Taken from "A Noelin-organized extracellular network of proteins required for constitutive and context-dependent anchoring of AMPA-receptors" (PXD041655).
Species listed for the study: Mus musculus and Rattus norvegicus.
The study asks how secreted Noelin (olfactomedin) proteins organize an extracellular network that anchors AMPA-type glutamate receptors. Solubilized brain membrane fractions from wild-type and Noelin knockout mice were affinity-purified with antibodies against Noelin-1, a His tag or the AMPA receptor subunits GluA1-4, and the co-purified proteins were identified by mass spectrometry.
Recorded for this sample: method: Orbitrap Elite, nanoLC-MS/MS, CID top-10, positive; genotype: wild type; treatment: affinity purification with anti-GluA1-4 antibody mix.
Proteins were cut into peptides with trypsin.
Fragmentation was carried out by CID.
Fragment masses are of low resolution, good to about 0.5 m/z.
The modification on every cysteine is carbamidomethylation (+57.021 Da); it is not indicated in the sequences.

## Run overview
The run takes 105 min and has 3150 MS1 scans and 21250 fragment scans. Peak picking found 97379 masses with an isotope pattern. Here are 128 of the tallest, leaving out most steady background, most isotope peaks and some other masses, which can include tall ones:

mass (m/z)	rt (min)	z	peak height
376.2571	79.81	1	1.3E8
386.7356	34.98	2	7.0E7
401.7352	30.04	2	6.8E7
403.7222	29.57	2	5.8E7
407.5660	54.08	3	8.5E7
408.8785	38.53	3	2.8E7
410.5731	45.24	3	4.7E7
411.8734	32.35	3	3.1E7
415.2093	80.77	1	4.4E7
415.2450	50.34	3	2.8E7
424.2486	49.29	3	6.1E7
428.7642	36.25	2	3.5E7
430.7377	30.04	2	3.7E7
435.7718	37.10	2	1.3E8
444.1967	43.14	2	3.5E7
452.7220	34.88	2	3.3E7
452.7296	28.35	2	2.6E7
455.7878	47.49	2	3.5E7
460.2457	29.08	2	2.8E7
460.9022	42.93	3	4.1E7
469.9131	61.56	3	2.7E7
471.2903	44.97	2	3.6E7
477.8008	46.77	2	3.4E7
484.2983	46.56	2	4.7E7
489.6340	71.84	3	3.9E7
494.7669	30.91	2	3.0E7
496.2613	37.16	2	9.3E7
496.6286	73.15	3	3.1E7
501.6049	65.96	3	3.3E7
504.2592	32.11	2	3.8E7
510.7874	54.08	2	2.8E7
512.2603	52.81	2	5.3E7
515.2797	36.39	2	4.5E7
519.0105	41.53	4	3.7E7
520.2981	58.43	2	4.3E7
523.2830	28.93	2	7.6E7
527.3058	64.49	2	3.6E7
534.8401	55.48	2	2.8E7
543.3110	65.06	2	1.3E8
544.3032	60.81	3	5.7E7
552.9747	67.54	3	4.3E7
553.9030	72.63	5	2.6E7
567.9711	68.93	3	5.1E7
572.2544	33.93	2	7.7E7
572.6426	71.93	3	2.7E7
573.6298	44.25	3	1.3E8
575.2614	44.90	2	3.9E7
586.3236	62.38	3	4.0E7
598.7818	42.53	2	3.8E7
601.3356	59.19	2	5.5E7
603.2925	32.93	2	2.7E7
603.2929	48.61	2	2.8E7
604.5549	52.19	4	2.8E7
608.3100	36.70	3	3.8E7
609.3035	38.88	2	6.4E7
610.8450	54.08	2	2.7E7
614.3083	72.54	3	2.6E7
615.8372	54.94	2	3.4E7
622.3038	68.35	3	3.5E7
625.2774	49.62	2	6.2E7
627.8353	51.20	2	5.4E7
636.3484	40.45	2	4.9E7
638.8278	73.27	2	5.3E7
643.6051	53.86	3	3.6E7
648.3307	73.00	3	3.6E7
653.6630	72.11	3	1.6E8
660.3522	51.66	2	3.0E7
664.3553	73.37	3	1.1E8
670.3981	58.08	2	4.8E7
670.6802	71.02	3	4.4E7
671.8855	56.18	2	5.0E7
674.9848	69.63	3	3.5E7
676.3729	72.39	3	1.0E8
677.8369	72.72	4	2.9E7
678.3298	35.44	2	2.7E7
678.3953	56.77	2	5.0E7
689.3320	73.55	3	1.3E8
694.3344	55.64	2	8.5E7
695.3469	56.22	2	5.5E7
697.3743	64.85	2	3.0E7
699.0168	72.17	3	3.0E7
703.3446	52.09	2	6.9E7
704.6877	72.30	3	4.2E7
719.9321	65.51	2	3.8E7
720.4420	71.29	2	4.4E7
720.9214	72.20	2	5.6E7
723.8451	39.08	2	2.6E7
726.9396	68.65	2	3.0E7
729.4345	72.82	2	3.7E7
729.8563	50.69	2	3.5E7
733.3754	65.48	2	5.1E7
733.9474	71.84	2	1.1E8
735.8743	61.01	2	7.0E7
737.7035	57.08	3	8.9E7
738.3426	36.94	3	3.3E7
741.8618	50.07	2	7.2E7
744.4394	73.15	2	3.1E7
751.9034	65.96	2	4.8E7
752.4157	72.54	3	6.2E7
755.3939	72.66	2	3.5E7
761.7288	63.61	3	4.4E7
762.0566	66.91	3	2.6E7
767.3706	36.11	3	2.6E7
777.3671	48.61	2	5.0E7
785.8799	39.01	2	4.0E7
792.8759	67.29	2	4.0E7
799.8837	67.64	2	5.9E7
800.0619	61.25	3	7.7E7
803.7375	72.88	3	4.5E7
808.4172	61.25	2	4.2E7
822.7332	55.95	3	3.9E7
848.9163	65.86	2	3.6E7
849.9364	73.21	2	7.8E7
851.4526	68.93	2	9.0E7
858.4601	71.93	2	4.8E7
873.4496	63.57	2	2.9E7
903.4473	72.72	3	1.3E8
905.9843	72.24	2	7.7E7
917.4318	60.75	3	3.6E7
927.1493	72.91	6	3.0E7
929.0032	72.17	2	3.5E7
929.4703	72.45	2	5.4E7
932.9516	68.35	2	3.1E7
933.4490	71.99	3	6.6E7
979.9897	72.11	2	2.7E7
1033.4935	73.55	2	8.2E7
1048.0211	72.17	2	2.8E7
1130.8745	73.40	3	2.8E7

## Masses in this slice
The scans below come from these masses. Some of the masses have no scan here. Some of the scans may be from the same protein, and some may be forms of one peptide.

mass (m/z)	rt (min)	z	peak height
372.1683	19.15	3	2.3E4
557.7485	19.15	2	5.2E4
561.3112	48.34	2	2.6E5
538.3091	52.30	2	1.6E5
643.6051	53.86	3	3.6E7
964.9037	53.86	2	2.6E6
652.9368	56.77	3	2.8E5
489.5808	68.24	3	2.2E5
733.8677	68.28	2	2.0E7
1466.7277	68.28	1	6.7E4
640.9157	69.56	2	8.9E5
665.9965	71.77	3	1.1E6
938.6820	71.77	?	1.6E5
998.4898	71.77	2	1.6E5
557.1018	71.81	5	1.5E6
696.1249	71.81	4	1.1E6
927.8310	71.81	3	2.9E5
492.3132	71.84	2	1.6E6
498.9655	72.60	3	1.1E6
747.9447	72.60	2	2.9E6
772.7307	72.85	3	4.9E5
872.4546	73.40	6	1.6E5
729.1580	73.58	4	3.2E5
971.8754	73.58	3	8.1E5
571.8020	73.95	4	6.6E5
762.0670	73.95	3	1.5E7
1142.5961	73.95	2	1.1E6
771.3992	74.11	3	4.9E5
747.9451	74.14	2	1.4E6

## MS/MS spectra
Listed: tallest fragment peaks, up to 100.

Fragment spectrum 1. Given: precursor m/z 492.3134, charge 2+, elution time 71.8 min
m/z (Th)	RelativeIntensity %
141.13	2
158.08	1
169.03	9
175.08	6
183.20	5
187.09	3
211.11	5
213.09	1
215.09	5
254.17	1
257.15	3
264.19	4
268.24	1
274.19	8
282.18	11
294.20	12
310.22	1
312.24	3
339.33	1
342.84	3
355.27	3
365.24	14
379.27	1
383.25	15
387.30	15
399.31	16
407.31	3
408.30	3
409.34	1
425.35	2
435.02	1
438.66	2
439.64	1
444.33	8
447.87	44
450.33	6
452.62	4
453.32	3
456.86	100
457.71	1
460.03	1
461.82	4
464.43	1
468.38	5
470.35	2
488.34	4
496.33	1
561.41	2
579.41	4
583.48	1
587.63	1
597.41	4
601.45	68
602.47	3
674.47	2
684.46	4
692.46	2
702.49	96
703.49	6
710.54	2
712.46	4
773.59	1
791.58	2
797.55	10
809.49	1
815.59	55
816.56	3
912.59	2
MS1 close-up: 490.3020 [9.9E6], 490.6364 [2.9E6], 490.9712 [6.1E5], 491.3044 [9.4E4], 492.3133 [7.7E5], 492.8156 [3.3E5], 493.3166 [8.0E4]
Peak annotations: [(456.86, "y8++"), (702.49, "y6"), (601.45, "y5"), (815.59, "y7"), (447.87, "y8-H2O++"), (399.31, "y7-H2O++"), (383.25, "b4"), (387.30, "y3"), (365.24, "b4-H2O"), (282.18, "b3"), (797.55, "y7-H2O"), (169.03, "b2"), (274.19, "y2"), (175.08, "y1"), (703.49, "y6 iso1"), (468.38, "a5"), (488.34, "y4"), (579.41, "b6-H2O"), (597.41, "b6"), (684.46, "y6-H2O"), (264.19, "b3-H2O"), (257.15, "y2-NH3"), (602.47, "y5 iso1"), (408.30, "y7++"), (355.27, "a4"), (816.56, "y7 iso1"), (912.59, "y8"), (141.13, "a2"), (710.54, "b7"), (496.33, "b5"), (809.49, "b8")]
Suggested sequence: APLTITLVR
Certainty: almost certain, 99%
Protein: Glutamate receptor 2 (Gria2, P23819) (or a close relative)

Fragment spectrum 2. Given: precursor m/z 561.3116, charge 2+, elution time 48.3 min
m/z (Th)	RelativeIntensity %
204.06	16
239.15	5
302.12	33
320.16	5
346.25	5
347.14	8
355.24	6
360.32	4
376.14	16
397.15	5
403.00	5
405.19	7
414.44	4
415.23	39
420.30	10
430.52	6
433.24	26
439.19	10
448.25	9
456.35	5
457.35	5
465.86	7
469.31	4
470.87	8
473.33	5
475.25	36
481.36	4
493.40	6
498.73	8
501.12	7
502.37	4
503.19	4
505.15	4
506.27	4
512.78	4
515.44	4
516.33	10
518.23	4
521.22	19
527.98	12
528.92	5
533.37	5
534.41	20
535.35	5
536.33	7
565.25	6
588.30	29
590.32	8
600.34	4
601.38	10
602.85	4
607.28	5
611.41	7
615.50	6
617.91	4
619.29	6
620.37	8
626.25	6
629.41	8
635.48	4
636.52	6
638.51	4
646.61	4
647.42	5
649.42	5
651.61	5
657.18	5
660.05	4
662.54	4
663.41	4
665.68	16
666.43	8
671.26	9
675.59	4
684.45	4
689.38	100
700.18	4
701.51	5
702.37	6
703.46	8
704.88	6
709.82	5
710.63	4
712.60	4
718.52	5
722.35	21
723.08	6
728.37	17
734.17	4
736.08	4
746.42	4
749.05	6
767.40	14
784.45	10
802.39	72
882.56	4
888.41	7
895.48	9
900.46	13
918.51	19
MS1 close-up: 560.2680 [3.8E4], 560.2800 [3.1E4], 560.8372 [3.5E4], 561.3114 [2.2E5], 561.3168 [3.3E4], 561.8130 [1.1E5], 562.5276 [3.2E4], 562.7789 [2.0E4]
Peak annotations: [(689.38, "y7"), (802.39, "y8"), (415.23, "b3-H2O"), (475.25, "y5"), (302.12, "b2-H2O"), (588.30, "y6"), (433.24, "b3"), (534.41, "b4"), (918.51, "b8"), (728.37, "b6-H2O"), (204.06, "y2"), (376.14, "y4"), (900.46, "b8-H2O"), (516.33, "b4-H2O"), (784.45, "y8-H2O"), (629.41, "b5-H2O"), (320.16, "b2"), (647.42, "b5"), (535.35, "b4 iso1"), (746.42, "b6")]
Suggested sequence: [Formyl]-YKLTIVGDGK
Certainty: more likely than not, 65%
Competing matches: YK[Formyl]LTIVGDGK [less likely, 20%]
Protein: Glutamate receptor 2 (Gria2, P23819)

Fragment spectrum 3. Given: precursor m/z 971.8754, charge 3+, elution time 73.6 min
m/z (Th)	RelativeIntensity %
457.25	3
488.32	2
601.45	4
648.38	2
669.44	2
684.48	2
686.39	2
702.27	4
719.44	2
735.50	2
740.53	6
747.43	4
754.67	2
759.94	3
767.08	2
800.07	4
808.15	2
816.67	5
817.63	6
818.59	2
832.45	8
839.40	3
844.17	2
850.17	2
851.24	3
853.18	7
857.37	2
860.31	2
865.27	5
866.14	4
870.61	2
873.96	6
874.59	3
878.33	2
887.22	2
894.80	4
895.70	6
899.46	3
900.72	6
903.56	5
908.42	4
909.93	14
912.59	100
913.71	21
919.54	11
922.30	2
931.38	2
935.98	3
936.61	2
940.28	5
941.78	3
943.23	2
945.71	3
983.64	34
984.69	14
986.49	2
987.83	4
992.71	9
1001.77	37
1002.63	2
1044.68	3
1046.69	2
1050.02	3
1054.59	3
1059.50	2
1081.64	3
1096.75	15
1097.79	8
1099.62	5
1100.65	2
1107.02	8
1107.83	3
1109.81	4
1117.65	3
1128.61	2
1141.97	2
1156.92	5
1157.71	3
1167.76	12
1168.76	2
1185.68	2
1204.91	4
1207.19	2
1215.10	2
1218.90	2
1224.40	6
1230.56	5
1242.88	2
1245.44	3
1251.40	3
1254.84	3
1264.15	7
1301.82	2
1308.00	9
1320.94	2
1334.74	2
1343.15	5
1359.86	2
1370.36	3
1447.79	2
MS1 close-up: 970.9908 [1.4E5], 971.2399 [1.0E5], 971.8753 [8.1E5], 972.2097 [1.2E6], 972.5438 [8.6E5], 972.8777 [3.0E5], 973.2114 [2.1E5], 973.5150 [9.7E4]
Compared with scan 1, this peptide measures about 1929.99 Da heavier. The peaks in common include scan 1's y4, y5 and y8.
Peak annotations: [(912.59, "y8"), (1001.77, "b19++"), (983.64, "y9"), (913.71, "y8 iso1"), (1096.75, "y10"), (984.69, "y9 iso1"), (909.93, "b17++"), (1167.76, "y11"), (992.71, "b19-H2O++"), (1308.00, "y25++"), (1097.79, "y10 iso1"), (1099.62, "b10"), (601.45, "y5"), (1447.79, "b13"), (1168.76, "y11 iso1"), (488.32, "y4"), (1100.65, "b10 iso1")]
Suggested sequence: IWNGMVGELVYGKADIAIAPLTITLVR
Certainty: almost certain, 99%
Protein: Glutamate receptor 2 (Gria2, P23819)

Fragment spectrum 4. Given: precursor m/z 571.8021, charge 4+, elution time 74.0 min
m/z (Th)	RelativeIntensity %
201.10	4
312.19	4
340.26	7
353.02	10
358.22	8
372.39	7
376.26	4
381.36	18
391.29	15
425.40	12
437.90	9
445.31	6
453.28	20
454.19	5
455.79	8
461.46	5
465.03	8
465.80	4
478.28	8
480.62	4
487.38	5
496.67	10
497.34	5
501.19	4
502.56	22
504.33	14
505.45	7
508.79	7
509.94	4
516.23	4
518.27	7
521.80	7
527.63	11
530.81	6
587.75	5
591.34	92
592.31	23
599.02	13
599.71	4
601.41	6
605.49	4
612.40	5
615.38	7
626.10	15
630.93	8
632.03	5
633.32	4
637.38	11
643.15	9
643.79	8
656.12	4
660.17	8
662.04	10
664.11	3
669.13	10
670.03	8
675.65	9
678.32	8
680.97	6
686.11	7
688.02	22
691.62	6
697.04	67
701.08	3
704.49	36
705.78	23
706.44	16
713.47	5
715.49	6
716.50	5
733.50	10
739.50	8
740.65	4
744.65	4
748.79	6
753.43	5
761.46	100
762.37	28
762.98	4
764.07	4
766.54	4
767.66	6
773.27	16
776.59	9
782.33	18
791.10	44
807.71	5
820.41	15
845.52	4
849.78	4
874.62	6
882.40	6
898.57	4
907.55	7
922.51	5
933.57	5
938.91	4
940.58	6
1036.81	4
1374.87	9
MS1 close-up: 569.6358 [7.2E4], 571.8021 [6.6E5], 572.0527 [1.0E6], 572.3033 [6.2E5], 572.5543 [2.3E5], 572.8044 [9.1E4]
Peak annotations: [(761.46, "y7"), (591.34, "y5"), (697.04, "b12-H2O++"), (791.10, "b14++"), (704.49, "y6"), (705.78, "b12++"), (592.31, "y5 iso1"), (453.28, "b4-H2O"), (381.36, "y7++"), (820.41, "b7"), (391.29, "y3"), (504.33, "y4"), (669.13, "y12++"), (353.02, "y6++"), (776.59, "y14++"), (437.90, "y8++"), (643.15, "y17+++"), (358.22, "b3"), (907.55, "y16++"), (340.26, "b3-H2O"), (874.62, "y8"), (454.19, "b4-H2O iso1")]
Suggested sequence: EEVIDFSKPFMSLGISIMIK
Certainty: almost certain, 99%
Protein: Glutamate receptor 2 (Gria2, P23819) (or a close relative)

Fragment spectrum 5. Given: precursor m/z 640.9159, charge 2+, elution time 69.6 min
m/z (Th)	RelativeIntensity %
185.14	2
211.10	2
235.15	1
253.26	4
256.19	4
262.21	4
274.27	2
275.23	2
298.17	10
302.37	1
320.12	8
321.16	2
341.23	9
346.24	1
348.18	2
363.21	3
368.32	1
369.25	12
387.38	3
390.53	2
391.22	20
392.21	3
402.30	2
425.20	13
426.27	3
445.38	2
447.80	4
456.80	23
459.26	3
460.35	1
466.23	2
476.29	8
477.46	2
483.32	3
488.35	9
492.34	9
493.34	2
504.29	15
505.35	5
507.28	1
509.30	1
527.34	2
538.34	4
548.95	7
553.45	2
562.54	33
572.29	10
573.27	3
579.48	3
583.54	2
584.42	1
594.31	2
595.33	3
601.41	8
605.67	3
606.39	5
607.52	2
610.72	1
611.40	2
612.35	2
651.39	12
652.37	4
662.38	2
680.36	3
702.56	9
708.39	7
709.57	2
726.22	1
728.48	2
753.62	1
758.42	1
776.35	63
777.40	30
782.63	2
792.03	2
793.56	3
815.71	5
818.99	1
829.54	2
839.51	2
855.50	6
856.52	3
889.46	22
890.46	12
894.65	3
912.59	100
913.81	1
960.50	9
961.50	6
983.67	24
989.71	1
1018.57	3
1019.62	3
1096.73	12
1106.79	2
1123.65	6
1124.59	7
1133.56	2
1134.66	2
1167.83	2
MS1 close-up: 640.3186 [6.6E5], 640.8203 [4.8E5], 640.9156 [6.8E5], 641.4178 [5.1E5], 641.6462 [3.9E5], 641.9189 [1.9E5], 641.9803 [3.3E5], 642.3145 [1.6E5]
Relative to scan 1, the neutral mass is about 297.20 Da heavier. Recurring here: scan 1's y3, y4, y5, y6, y8 and y8++. Moved by the same mass: that scan's b3 to 579.48 (b6 here), b4 to 680.36 (b7 here), b5 to 793.56 (b8 here).
Peak annotations: [(912.59, "y8"), (983.67, "y9"), (456.80, "y8++"), (369.25, "b4"), (1096.73, "y10"), (298.17, "b3"), (488.35, "y4"), (702.56, "y6"), (492.34, "y9++"), (341.23, "a4"), (601.41, "y5"), (548.95, "y10++"), (256.19, "y2-H2O"), (680.36, "b7"), (579.48, "b6"), (387.38, "y3"), (793.56, "b8")]
Suggested sequence: IAIAPLTITLVR
Certainty: almost certain, 99%
Protein: Glutamate receptor 2 (Gria2, P23819) (or a close relative)

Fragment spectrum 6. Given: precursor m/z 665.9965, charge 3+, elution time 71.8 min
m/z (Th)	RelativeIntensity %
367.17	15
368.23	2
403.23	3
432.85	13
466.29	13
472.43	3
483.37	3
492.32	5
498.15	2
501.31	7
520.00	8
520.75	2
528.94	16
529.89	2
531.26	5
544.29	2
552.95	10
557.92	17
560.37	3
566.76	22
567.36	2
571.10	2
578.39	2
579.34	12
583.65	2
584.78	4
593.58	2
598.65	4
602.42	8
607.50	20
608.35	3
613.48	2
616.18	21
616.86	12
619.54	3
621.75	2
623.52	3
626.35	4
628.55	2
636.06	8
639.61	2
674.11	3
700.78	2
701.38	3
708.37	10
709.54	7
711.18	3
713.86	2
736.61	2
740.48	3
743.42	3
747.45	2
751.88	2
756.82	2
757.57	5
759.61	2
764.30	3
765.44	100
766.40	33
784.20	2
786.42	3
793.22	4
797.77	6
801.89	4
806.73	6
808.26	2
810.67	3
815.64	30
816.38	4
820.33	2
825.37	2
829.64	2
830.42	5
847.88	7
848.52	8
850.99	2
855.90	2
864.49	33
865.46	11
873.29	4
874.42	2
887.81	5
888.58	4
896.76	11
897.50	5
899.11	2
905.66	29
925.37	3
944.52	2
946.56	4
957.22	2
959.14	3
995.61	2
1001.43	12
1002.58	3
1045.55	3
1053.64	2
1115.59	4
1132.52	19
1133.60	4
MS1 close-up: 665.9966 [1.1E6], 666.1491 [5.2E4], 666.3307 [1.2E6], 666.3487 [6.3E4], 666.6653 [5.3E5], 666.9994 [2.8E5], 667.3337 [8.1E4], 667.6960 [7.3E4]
Peak annotations: [(765.44, "y7"), (766.40, "y7 iso1"), (864.49, "y8"), (815.64, "b15++"), (905.66, "y16++"), (566.76, "b10++"), (616.18, "b11++"), (607.50, "b11-H2O++"), (1132.52, "b10"), (557.92, "b10-H2O++"), (367.17, "y3"), (432.85, "y8++"), (466.29, "y4"), (579.34, "y5"), (1001.43, "b9"), (865.46, "y8 iso1"), (708.37, "y6"), (531.26, "b5"), (830.42, "b7"), (1133.60, "b10 iso1"), (626.35, "b6-H2O"), (1002.58, "b9 iso1"), (403.23, "b4"), (944.52, "b8"), (747.45, "y7-H2O"), (368.23, "y3 iso1"), (995.61, "y9")]
Suggested sequence: DADTKIWNGMVGELVYGK
Certainty: almost certain, 99%
Protein: Glutamate receptor 2 (Gria2, P23819) (or a close relative)

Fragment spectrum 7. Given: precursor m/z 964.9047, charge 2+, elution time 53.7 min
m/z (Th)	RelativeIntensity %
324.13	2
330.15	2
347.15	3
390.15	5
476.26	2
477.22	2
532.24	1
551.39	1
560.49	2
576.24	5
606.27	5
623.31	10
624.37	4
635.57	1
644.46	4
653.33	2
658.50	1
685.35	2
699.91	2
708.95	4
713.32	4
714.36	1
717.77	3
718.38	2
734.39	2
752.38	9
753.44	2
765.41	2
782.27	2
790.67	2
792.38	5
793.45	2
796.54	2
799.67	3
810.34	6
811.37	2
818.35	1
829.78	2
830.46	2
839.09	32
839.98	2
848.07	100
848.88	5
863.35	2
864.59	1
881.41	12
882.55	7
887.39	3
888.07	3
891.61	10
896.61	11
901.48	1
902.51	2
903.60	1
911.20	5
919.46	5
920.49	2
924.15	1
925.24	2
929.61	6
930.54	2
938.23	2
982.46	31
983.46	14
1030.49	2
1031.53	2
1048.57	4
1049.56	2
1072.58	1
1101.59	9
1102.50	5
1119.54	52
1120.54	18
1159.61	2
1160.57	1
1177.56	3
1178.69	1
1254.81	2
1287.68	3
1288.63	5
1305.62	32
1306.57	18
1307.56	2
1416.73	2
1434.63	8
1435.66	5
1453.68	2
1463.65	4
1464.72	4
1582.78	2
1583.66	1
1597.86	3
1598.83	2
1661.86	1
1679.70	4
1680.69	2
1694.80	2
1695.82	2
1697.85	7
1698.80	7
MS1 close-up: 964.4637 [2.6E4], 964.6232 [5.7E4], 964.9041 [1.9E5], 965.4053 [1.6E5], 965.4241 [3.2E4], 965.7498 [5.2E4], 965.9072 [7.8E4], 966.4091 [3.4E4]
Peak annotations: [(848.07, "y13++"), (1119.54, "y9"), (1305.62, "y10"), (839.09, "y13-H2O++"), (982.46, "y8"), (1120.54, "y9 iso1"), (983.46, "y8 iso1"), (881.41, "y7"), (891.61, "y14++"), (623.31, "y5"), (752.38, "y6"), (1101.59, "y9-H2O"), (1434.63, "y11"), (882.55, "y7 iso1"), (1698.80, "b13 iso1"), (1697.85, "b13"), (810.34, "b6"), (792.38, "b6-H2O"), (919.46, "a7"), (1048.57, "b8"), (1679.70, "b13-H2O"), (1177.56, "b9"), (1287.68, "y10-H2O"), (347.15, "y3"), (1030.49, "b8-H2O"), (477.22, "b4-H2O"), (863.35, "y7-H2O"), (1159.61, "b9-H2O"), (793.45, "b6-H2O iso1"), (653.33, "y10++"), (753.44, "y6 iso1"), (1680.69, "b13-H2O iso1"), (1049.56, "b8 iso1"), (811.37, "b6 iso1"), (1031.53, "b8-H2O iso1"), (476.26, "y4"), (1453.68, "b11"), (1178.69, "b9 iso1"), (1160.57, "b9-H2O iso1")]
Suggested sequence: FSPYEWHTEEFEDGR
Certainty: almost certain, 99%
Protein: Glutamate receptor 2 (Gria2, P23819)

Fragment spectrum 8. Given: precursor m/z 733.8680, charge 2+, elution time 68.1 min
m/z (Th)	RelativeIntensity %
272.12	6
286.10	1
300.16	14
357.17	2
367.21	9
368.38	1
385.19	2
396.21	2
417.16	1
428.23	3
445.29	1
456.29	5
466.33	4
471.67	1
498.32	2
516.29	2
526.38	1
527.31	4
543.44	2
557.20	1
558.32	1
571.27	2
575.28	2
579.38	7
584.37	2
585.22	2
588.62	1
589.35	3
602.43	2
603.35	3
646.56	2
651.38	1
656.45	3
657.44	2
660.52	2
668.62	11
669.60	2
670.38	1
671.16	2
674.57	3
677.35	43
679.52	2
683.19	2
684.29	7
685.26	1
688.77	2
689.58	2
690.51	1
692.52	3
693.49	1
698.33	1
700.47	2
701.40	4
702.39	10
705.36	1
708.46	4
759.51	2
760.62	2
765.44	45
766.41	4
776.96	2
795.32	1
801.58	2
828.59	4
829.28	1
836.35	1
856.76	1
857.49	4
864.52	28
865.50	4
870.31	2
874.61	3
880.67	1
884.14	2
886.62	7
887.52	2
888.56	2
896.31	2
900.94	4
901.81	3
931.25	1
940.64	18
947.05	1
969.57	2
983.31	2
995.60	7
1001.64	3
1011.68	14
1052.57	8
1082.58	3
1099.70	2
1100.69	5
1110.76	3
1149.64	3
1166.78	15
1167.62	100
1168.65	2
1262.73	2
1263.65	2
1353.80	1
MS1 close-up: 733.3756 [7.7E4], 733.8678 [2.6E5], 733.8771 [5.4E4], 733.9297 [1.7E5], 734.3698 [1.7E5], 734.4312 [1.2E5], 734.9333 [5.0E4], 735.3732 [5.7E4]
Against scan 6, the neutral mass is about 529.25 Da lighter. The peaks in common include that scan's y3, y4, y5, y6, y7, y8 and y9. Shifted by that mass: that scan's b10 to 603.35 (b5 here).
Peak annotations: [(1167.62, "y11"), (765.44, "y7"), (677.35, "y12++"), (864.52, "y8"), (300.16, "b2"), (668.62, "y12-H2O++"), (702.39, "b6"), (367.21, "y3"), (1052.57, "y10"), (684.29, "b6-H2O"), (579.38, "y5"), (995.60, "y9"), (272.12, "a2"), (1100.69, "b10"), (766.41, "y7 iso1"), (466.33, "y4"), (708.46, "y6"), (865.50, "y8 iso1"), (1149.64, "y11-H2O"), (603.35, "b5"), (1001.64, "b9"), (1082.58, "b10-H2O"), (1168.65, "y11 iso1"), (1263.65, "b11"), (759.51, "b7"), (584.37, "y11++"), (575.28, "a5"), (368.38, "y3 iso1")]
Suggested sequence: IWN[Deamidated]GMVGELVYGK
Certainty: almost certain, 99%
Protein: Glutamate receptor 2 (Gria2, P23819) (or a close relative)

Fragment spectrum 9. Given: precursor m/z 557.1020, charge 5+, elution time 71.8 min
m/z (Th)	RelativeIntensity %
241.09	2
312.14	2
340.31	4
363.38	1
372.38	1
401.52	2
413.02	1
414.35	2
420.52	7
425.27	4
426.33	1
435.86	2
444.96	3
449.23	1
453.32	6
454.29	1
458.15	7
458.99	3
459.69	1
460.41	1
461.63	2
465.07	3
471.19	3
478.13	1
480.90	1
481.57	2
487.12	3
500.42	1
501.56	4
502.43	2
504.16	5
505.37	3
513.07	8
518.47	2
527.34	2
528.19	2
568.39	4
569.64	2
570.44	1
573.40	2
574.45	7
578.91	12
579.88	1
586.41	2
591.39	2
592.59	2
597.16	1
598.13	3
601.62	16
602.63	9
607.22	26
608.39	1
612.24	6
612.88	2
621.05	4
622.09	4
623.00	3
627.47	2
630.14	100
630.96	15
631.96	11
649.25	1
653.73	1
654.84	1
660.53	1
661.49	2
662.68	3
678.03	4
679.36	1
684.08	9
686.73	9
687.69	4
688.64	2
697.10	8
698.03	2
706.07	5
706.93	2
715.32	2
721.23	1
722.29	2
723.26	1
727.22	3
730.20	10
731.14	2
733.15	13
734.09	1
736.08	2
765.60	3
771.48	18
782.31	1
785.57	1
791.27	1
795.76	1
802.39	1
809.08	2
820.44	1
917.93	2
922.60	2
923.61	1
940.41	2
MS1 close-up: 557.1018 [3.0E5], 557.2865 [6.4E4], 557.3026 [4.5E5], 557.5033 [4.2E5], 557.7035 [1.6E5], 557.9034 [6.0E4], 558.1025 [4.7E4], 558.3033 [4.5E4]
Compared with scan 4, the neutral mass is about 497.29 Da heavier. Shifted by that mass, divided by the ion's charge: scan 4's y6++ to 601.62 (y10++ here), y7++ to 630.14 (y11++ here), y8++ to 686.73 (y12++ here).
Peak annotations: [(630.14, "y11++"), (771.48, "y20+++"), (601.62, "y10++"), (733.15, "b6 or y19+++"), (730.20, "y13++"), (686.73, "y12++"), (684.08, "y18+++"), (471.19, "b4"), (715.32, "b6-H2O")]
Suggested sequence: EEVIDFSKPFMSLGISIM[Oxidation]IKKPQK
Certainty: almost certain, 98%
Protein: Glutamate receptor 2 (Gria2, P23819) (or a close relative)

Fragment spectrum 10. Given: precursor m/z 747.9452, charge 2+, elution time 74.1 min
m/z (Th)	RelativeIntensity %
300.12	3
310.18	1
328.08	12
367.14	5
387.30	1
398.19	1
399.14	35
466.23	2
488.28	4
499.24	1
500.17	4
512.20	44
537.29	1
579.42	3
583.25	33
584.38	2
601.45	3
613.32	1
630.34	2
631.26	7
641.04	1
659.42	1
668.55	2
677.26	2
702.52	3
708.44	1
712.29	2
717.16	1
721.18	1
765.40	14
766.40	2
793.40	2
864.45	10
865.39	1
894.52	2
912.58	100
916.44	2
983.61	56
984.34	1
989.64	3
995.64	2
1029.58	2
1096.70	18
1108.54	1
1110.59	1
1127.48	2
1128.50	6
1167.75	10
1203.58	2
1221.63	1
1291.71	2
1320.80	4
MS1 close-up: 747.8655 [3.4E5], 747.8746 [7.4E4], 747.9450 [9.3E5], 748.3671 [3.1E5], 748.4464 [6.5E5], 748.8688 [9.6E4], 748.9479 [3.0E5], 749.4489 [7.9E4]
Relative to scan 5, the neutral mass is about 214.06 Da heavier. The peaks in common include that scan's y3, y4, y5, y6, y8, y9 and y10. Shifted by that mass: that scan's b3 to 512.20 (b5 here), b4 to 583.25 (b6 here), b6 to 793.40 (b8 here).
Peak annotations: [(912.58, "y8"), (983.61, "y9"), (512.20, "b5"), (399.14, "b4"), (583.25, "b6"), (1096.70, "y10"), (765.40, "a8"), (328.08, "b3"), (1167.75, "y11"), (488.28, "y4"), (1320.80, "b13"), (989.64, "b10-H2O"), (601.45, "y5"), (300.12, "a3"), (702.52, "y6"), (793.40, "b8"), (310.18, "b3-H2O"), (387.30, "y3")]
Suggested sequence: [Formyl]-ADIAIAPLTITLVR
Certainty: highly likely, 90%
Protein: Glutamate receptor 2 (Gria2, P23819)

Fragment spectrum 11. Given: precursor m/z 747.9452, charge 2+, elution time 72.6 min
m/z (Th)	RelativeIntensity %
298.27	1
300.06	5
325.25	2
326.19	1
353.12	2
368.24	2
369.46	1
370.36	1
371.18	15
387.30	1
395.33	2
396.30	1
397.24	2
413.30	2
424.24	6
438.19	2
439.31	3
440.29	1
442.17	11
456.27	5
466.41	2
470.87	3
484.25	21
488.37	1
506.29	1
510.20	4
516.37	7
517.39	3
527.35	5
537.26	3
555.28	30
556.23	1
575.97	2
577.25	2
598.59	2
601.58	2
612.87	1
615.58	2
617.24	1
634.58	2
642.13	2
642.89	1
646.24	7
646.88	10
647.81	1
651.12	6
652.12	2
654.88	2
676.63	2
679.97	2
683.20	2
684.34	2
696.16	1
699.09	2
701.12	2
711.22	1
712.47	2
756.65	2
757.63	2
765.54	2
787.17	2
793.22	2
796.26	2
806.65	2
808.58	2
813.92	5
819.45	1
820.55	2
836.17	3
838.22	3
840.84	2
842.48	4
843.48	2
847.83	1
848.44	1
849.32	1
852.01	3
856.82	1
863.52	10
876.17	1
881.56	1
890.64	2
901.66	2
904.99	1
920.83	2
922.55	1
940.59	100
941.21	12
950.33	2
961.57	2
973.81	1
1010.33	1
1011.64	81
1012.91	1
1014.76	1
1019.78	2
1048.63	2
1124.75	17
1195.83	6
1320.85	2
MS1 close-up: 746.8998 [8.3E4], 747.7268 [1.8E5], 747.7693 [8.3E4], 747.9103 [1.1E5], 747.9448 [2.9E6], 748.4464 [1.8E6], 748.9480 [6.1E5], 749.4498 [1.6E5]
Peak annotations: [(940.59, "y8"), (1011.64, "y9"), (555.28, "b6"), (484.25, "b5"), (1124.75, "y10"), (371.18, "b4"), (516.37, "y4"), (1195.83, "y11"), (456.27, "a5"), (300.06, "b3"), (527.35, "a6"), (537.26, "b6-H2O"), (470.87, "y8++"), (517.39, "y4 iso1"), (353.12, "b4-H2O"), (556.23, "b6 iso1")]
Suggested sequence: ADIAIAPLTIT[Formyl]LVR
Certainty: highly likely, 85%
Protein: Glutamate receptor 2 (Gria2, P23819)

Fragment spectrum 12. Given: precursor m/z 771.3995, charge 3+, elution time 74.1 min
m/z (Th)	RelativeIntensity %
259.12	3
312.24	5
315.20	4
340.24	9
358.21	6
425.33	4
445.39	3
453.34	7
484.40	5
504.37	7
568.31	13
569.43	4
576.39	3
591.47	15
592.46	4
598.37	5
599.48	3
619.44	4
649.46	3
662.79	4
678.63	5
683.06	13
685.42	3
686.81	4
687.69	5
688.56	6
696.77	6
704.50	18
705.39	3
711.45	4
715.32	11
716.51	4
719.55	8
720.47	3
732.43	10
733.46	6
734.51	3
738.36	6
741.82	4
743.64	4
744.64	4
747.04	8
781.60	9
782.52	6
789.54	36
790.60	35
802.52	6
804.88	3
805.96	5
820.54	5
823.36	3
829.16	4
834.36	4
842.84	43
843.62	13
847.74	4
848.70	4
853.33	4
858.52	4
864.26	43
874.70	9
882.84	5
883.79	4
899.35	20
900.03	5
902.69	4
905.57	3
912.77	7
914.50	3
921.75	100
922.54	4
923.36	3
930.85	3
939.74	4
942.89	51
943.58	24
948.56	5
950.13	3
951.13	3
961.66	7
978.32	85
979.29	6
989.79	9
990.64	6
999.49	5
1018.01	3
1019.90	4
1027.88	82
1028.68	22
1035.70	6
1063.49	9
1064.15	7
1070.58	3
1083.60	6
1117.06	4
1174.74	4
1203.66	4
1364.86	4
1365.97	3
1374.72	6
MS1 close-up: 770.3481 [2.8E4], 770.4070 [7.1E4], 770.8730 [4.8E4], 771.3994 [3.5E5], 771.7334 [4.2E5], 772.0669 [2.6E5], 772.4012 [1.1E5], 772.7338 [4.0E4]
Compared with scan 4, this peptide measures about 28.00 Da heavier. The peaks in common include that scan's b3, b7, y4, y5, y6 and y8. Moved by the same mass, divided by the ion's charge: scan 4's y12++ to 683.06, y16++ to 921.75.
Peak annotations: [(921.75, "y16++"), (978.32, "y17++"), (1027.88, "y18++"), (864.26, "y15++"), (704.50, "y6"), (591.47, "y5"), (683.06, "y12++"), (568.31, "b5-H2O"), (715.32, "b6-H2O"), (781.60, "y14-H2O++"), (340.24, "b3-H2O"), (989.79, "y9"), (874.70, "y8"), (747.04, "y13++"), (453.34, "b4-H2O"), (504.37, "y4"), (990.64, "y9 iso1"), (358.21, "b3"), (802.52, "b7-H2O"), (820.54, "b7"), (948.56, "b8"), (569.43, "b5-H2O iso1"), (1364.86, "y12"), (592.46, "y5 iso1"), (716.51, "b6-H2O iso1"), (259.12, "b2"), (705.39, "y6 iso1"), (1365.97, "y12 iso1")]
Suggested sequence: EEVIDFSKPFMS[Formyl]LGISIMIK
Certainty: about even, 55%
Competing matches: EEVIDFSKPFMSLGIS[Formyl]IMIK [less likely, 15%]
Protein: Glutamate receptor 2 (Gria2, P23819) (or a close relative), if the peptide is right

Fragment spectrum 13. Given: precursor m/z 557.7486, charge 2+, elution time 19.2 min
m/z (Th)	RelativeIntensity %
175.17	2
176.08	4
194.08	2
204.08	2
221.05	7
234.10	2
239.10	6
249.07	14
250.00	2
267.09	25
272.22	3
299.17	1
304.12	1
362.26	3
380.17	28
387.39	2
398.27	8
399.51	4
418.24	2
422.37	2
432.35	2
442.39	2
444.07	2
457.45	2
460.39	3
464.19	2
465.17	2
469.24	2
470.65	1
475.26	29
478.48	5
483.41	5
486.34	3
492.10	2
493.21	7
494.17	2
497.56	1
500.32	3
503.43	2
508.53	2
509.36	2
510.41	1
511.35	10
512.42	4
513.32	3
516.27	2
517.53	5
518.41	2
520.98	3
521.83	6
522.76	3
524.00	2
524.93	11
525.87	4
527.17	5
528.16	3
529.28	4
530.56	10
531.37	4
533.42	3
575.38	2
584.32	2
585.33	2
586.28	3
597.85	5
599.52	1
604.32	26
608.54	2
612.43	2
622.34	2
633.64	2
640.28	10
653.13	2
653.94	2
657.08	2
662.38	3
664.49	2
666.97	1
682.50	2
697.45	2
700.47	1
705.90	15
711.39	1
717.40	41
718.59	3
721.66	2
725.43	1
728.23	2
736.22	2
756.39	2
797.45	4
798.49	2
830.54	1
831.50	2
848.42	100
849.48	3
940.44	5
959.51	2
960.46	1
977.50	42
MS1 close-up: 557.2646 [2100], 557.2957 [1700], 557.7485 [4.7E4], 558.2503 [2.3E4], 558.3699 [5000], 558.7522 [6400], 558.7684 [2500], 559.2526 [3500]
Peak annotations: [(848.42, "y7"), (977.50, "y8"), (717.40, "y6"), (475.26, "y4"), (380.17, "b3-H2O"), (604.32, "y5"), (267.09, "b2"), (249.07, "b2-H2O"), (640.28, "b5"), (511.35, "b4"), (398.27, "b3"), (493.21, "b4-H2O"), (239.10, "a2"), (940.44, "b8"), (512.42, "b4 iso1"), (586.28, "y5-H2O"), (718.59, "y6 iso1"), (849.48, "y7 iso1"), (175.17, "y1"), (959.51, "y8-H2O"), (622.34, "b5-H2O"), (418.24, "y3"), (494.17, "b4-H2O iso1")]
Suggested sequence: HEMLEGNER
Certainty: almost certain, 99%
Protein: Glutamate receptor 2 (Gria2, P23819)

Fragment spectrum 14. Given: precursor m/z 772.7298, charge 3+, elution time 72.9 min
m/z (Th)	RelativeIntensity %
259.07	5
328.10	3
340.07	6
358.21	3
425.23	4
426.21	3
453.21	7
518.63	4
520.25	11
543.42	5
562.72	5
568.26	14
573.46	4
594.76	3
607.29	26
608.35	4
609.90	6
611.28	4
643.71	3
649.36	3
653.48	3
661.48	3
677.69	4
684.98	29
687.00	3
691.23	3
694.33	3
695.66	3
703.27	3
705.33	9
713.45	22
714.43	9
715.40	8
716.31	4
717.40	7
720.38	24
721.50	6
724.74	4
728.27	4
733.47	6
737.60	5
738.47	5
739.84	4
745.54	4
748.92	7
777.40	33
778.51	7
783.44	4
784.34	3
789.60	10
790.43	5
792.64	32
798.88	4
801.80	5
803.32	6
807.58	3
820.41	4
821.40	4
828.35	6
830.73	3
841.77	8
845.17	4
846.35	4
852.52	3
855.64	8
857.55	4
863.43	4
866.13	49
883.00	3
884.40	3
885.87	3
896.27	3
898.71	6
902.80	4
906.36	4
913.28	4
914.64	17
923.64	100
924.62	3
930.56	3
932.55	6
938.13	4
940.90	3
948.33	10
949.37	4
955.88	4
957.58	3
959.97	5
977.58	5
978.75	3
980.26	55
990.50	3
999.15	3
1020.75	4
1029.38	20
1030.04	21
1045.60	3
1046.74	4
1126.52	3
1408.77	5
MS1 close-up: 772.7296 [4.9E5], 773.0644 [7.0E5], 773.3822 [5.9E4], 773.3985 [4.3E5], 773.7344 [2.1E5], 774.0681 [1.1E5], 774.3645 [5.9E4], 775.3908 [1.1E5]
Relative to scan 4, the neutral mass is about 31.99 Da heavier. Shared peaks include that scan's b3 and b7. Moved by the same mass, divided by the ion's charge: that scan's y12++ to 684.98, y14++ to 792.64, y16++ to 923.64.
Peak annotations: [(923.64, "y16++"), (980.26, "y17++"), (866.13, "y15++"), (777.40, "y7"), (792.64, "y14++"), (684.98, "y12++"), (607.29, "y5"), (720.38, "y6"), (1030.04, "y18++"), (914.64, "y16-H2O++"), (568.26, "b5-H2O"), (520.25, "y4"), (948.33, "b8"), (705.33, "a6 or b12-NH3++"), (855.64, "b15++"), (453.21, "b4-H2O"), (778.51, "y7 iso1"), (748.92, "y13++"), (340.07, "b3-H2O"), (721.50, "y6 iso1"), (562.72, "y10++"), (259.07, "b2"), (977.58, "y9"), (820.41, "b7"), (949.37, "b8 iso1"), (608.35, "y5 iso1"), (798.88, "b14++"), (978.75, "y9 iso1"), (1045.60, "b9"), (358.21, "b3")]
Suggested sequence: EEVIDFSKPFM[Oxidation]SLGISIM[Oxidation]IK
Certainty: almost certain, 99%
Protein: Glutamate receptor 2 (Gria2, P23819) (or a close relative)

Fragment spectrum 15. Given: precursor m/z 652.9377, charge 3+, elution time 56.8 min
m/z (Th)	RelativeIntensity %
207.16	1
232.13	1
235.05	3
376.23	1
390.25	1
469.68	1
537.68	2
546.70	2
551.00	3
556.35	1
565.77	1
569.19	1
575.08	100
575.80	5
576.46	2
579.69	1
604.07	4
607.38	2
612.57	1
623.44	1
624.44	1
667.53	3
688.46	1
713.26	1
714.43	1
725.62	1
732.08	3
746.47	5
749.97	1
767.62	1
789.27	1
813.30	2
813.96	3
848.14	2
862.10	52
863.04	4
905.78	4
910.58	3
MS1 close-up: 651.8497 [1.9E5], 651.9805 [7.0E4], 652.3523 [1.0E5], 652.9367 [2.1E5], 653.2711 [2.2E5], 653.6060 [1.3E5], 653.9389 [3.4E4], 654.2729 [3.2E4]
Compared with scan 7, the neutral mass is about 28.00 Da heavier. Moved by the same mass, divided by the ion's charge: scan 7's y10++ to 667.53, y13++ to 862.10, y14++ to 905.78.
Peak annotations: [(862.10, "y13++"), (905.78, "y14++"), (667.53, "y10++"), (732.08, "y11++"), (235.05, "b2"), (813.30, "y12++")]
Suggested sequence: FSPYEWHT[Formyl]EEFEDGR
Certainty: more likely than not, 80%
Protein: Glutamate receptor 2 (Gria2, P23819), if the peptide is right

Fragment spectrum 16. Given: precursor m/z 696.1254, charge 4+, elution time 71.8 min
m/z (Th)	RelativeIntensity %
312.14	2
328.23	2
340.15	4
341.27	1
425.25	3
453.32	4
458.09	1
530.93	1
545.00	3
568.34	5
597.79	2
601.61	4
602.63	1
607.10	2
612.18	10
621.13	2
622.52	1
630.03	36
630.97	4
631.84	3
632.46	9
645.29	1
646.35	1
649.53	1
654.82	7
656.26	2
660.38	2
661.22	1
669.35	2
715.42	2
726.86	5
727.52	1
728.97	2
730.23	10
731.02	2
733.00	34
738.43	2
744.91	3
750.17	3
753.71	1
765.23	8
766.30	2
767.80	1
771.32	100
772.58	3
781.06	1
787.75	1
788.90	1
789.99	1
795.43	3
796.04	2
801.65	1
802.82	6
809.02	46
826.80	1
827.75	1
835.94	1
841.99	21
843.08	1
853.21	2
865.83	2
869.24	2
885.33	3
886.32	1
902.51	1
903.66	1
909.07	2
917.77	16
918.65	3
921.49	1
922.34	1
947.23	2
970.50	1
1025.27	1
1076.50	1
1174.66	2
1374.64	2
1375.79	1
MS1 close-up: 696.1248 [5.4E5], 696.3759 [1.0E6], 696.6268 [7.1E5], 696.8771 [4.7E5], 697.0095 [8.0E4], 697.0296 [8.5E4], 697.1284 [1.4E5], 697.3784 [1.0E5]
The same neutral mass as scan 9, at another charge and at about the same time. Shared peaks include scan 9's y10++, y11++, y13++ and y20+++.
Peak annotations: [(771.32, "y20+++"), (809.02, "y21+++"), (630.03, "y11++"), (733.00, "y19+++"), (841.99, "y22+++"), (917.77, "y16++"), (730.23, "y13++"), (612.18, "y16+++"), (654.82, "y17+++"), (568.34, "b5-H2O"), (601.61, "y10++"), (453.32, "b4-H2O"), (340.15, "b3-H2O"), (795.43, "y14++"), (545.00, "y9++"), (869.24, "y15++"), (715.42, "b6-H2O")]
Suggested sequence: EEVIDFSKPFMSLGISIM[Oxidation]IKKPQK
Certainty: almost certain, 98%
Protein: Glutamate receptor 2 (Gria2, P23819) (or a close relative)

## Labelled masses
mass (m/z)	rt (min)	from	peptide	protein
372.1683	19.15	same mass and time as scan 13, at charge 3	HEMLEGNER	Gria2
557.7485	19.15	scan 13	HEMLEGNER	Gria2
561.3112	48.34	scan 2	[Formyl]-YKLTIVGDGK (site uncertain)	Gria2
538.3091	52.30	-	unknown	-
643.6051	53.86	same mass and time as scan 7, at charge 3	FSPYEWHTEEFEDGR	Gria2
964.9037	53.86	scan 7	FSPYEWHTEEFEDGR	Gria2
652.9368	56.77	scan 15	FSPYEWHT[Formyl]EEFEDGR (uncertain)	Gria2, if the peptide is right
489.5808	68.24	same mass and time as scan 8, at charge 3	IWN[Deamidated]GMVGELVYGK	Gria2 (or a close relative)
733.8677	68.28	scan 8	IWN[Deamidated]GMVGELVYGK	Gria2 (or a close relative)
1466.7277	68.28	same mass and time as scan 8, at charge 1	IWN[Deamidated]GMVGELVYGK	Gria2 (or a close relative)
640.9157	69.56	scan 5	IAIAPLTITLVR	Gria2 (or a close relative)
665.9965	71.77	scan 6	DADTKIWNGMVGELVYGK	Gria2 (or a close relative)
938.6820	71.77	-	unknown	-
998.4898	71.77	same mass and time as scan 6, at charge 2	DADTKIWNGMVGELVYGK	Gria2 (or a close relative)
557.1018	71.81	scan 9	EEVIDFSKPFMSLGISIM[Oxidation]IKKPQK	Gria2 (or a close relative)
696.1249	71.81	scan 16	EEVIDFSKPFMSLGISIM[Oxidation]IKKPQK	Gria2 (or a close relative)
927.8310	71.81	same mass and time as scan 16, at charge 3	EEVIDFSKPFMSLGISIM[Oxidation]IKKPQK	Gria2 (or a close relative)
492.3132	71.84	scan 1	APLTITLVR	Gria2 (or a close relative)
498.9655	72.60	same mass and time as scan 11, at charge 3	ADIAIAPLTIT[Formyl]LVR	Gria2
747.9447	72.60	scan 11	ADIAIAPLTIT[Formyl]LVR	Gria2
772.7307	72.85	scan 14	EEVIDFSKPFM[Oxidation]SLGISIM[Oxidation]IK	Gria2 (or a close relative)
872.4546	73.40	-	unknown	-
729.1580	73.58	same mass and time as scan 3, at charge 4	IWNGMVGELVYGKADIAIAPLTITLVR	Gria2
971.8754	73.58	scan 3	IWNGMVGELVYGKADIAIAPLTITLVR	Gria2
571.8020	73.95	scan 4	EEVIDFSKPFMSLGISIMIK	Gria2 (or a close relative)
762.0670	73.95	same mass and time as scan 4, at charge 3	EEVIDFSKPFMSLGISIMIK	Gria2 (or a close relative)
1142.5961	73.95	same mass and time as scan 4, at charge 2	EEVIDFSKPFMSLGISIMIK	Gria2 (or a close relative)
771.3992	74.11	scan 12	EEVIDFSKPFMS[Formyl]LGISIMIK (uncertain)	Gria2 (or a close relative), if the peptide is right
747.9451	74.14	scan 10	[Formyl]-ADIAIAPLTITLVR	Gria2

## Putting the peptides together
- Scans 1, 2, 3, 4, 5, 6, 7, 8, 9, 10, 11, 13, 14 and 16: 11 peptides of Glutamate receptor 2 (Gria2, P23819). These scans cover residues 433-441, 461-470, 475-530 and 567-581 of its 883 residues. 6 of the peptides could also come from a close relative. Scans 12 and 15 may belong here too.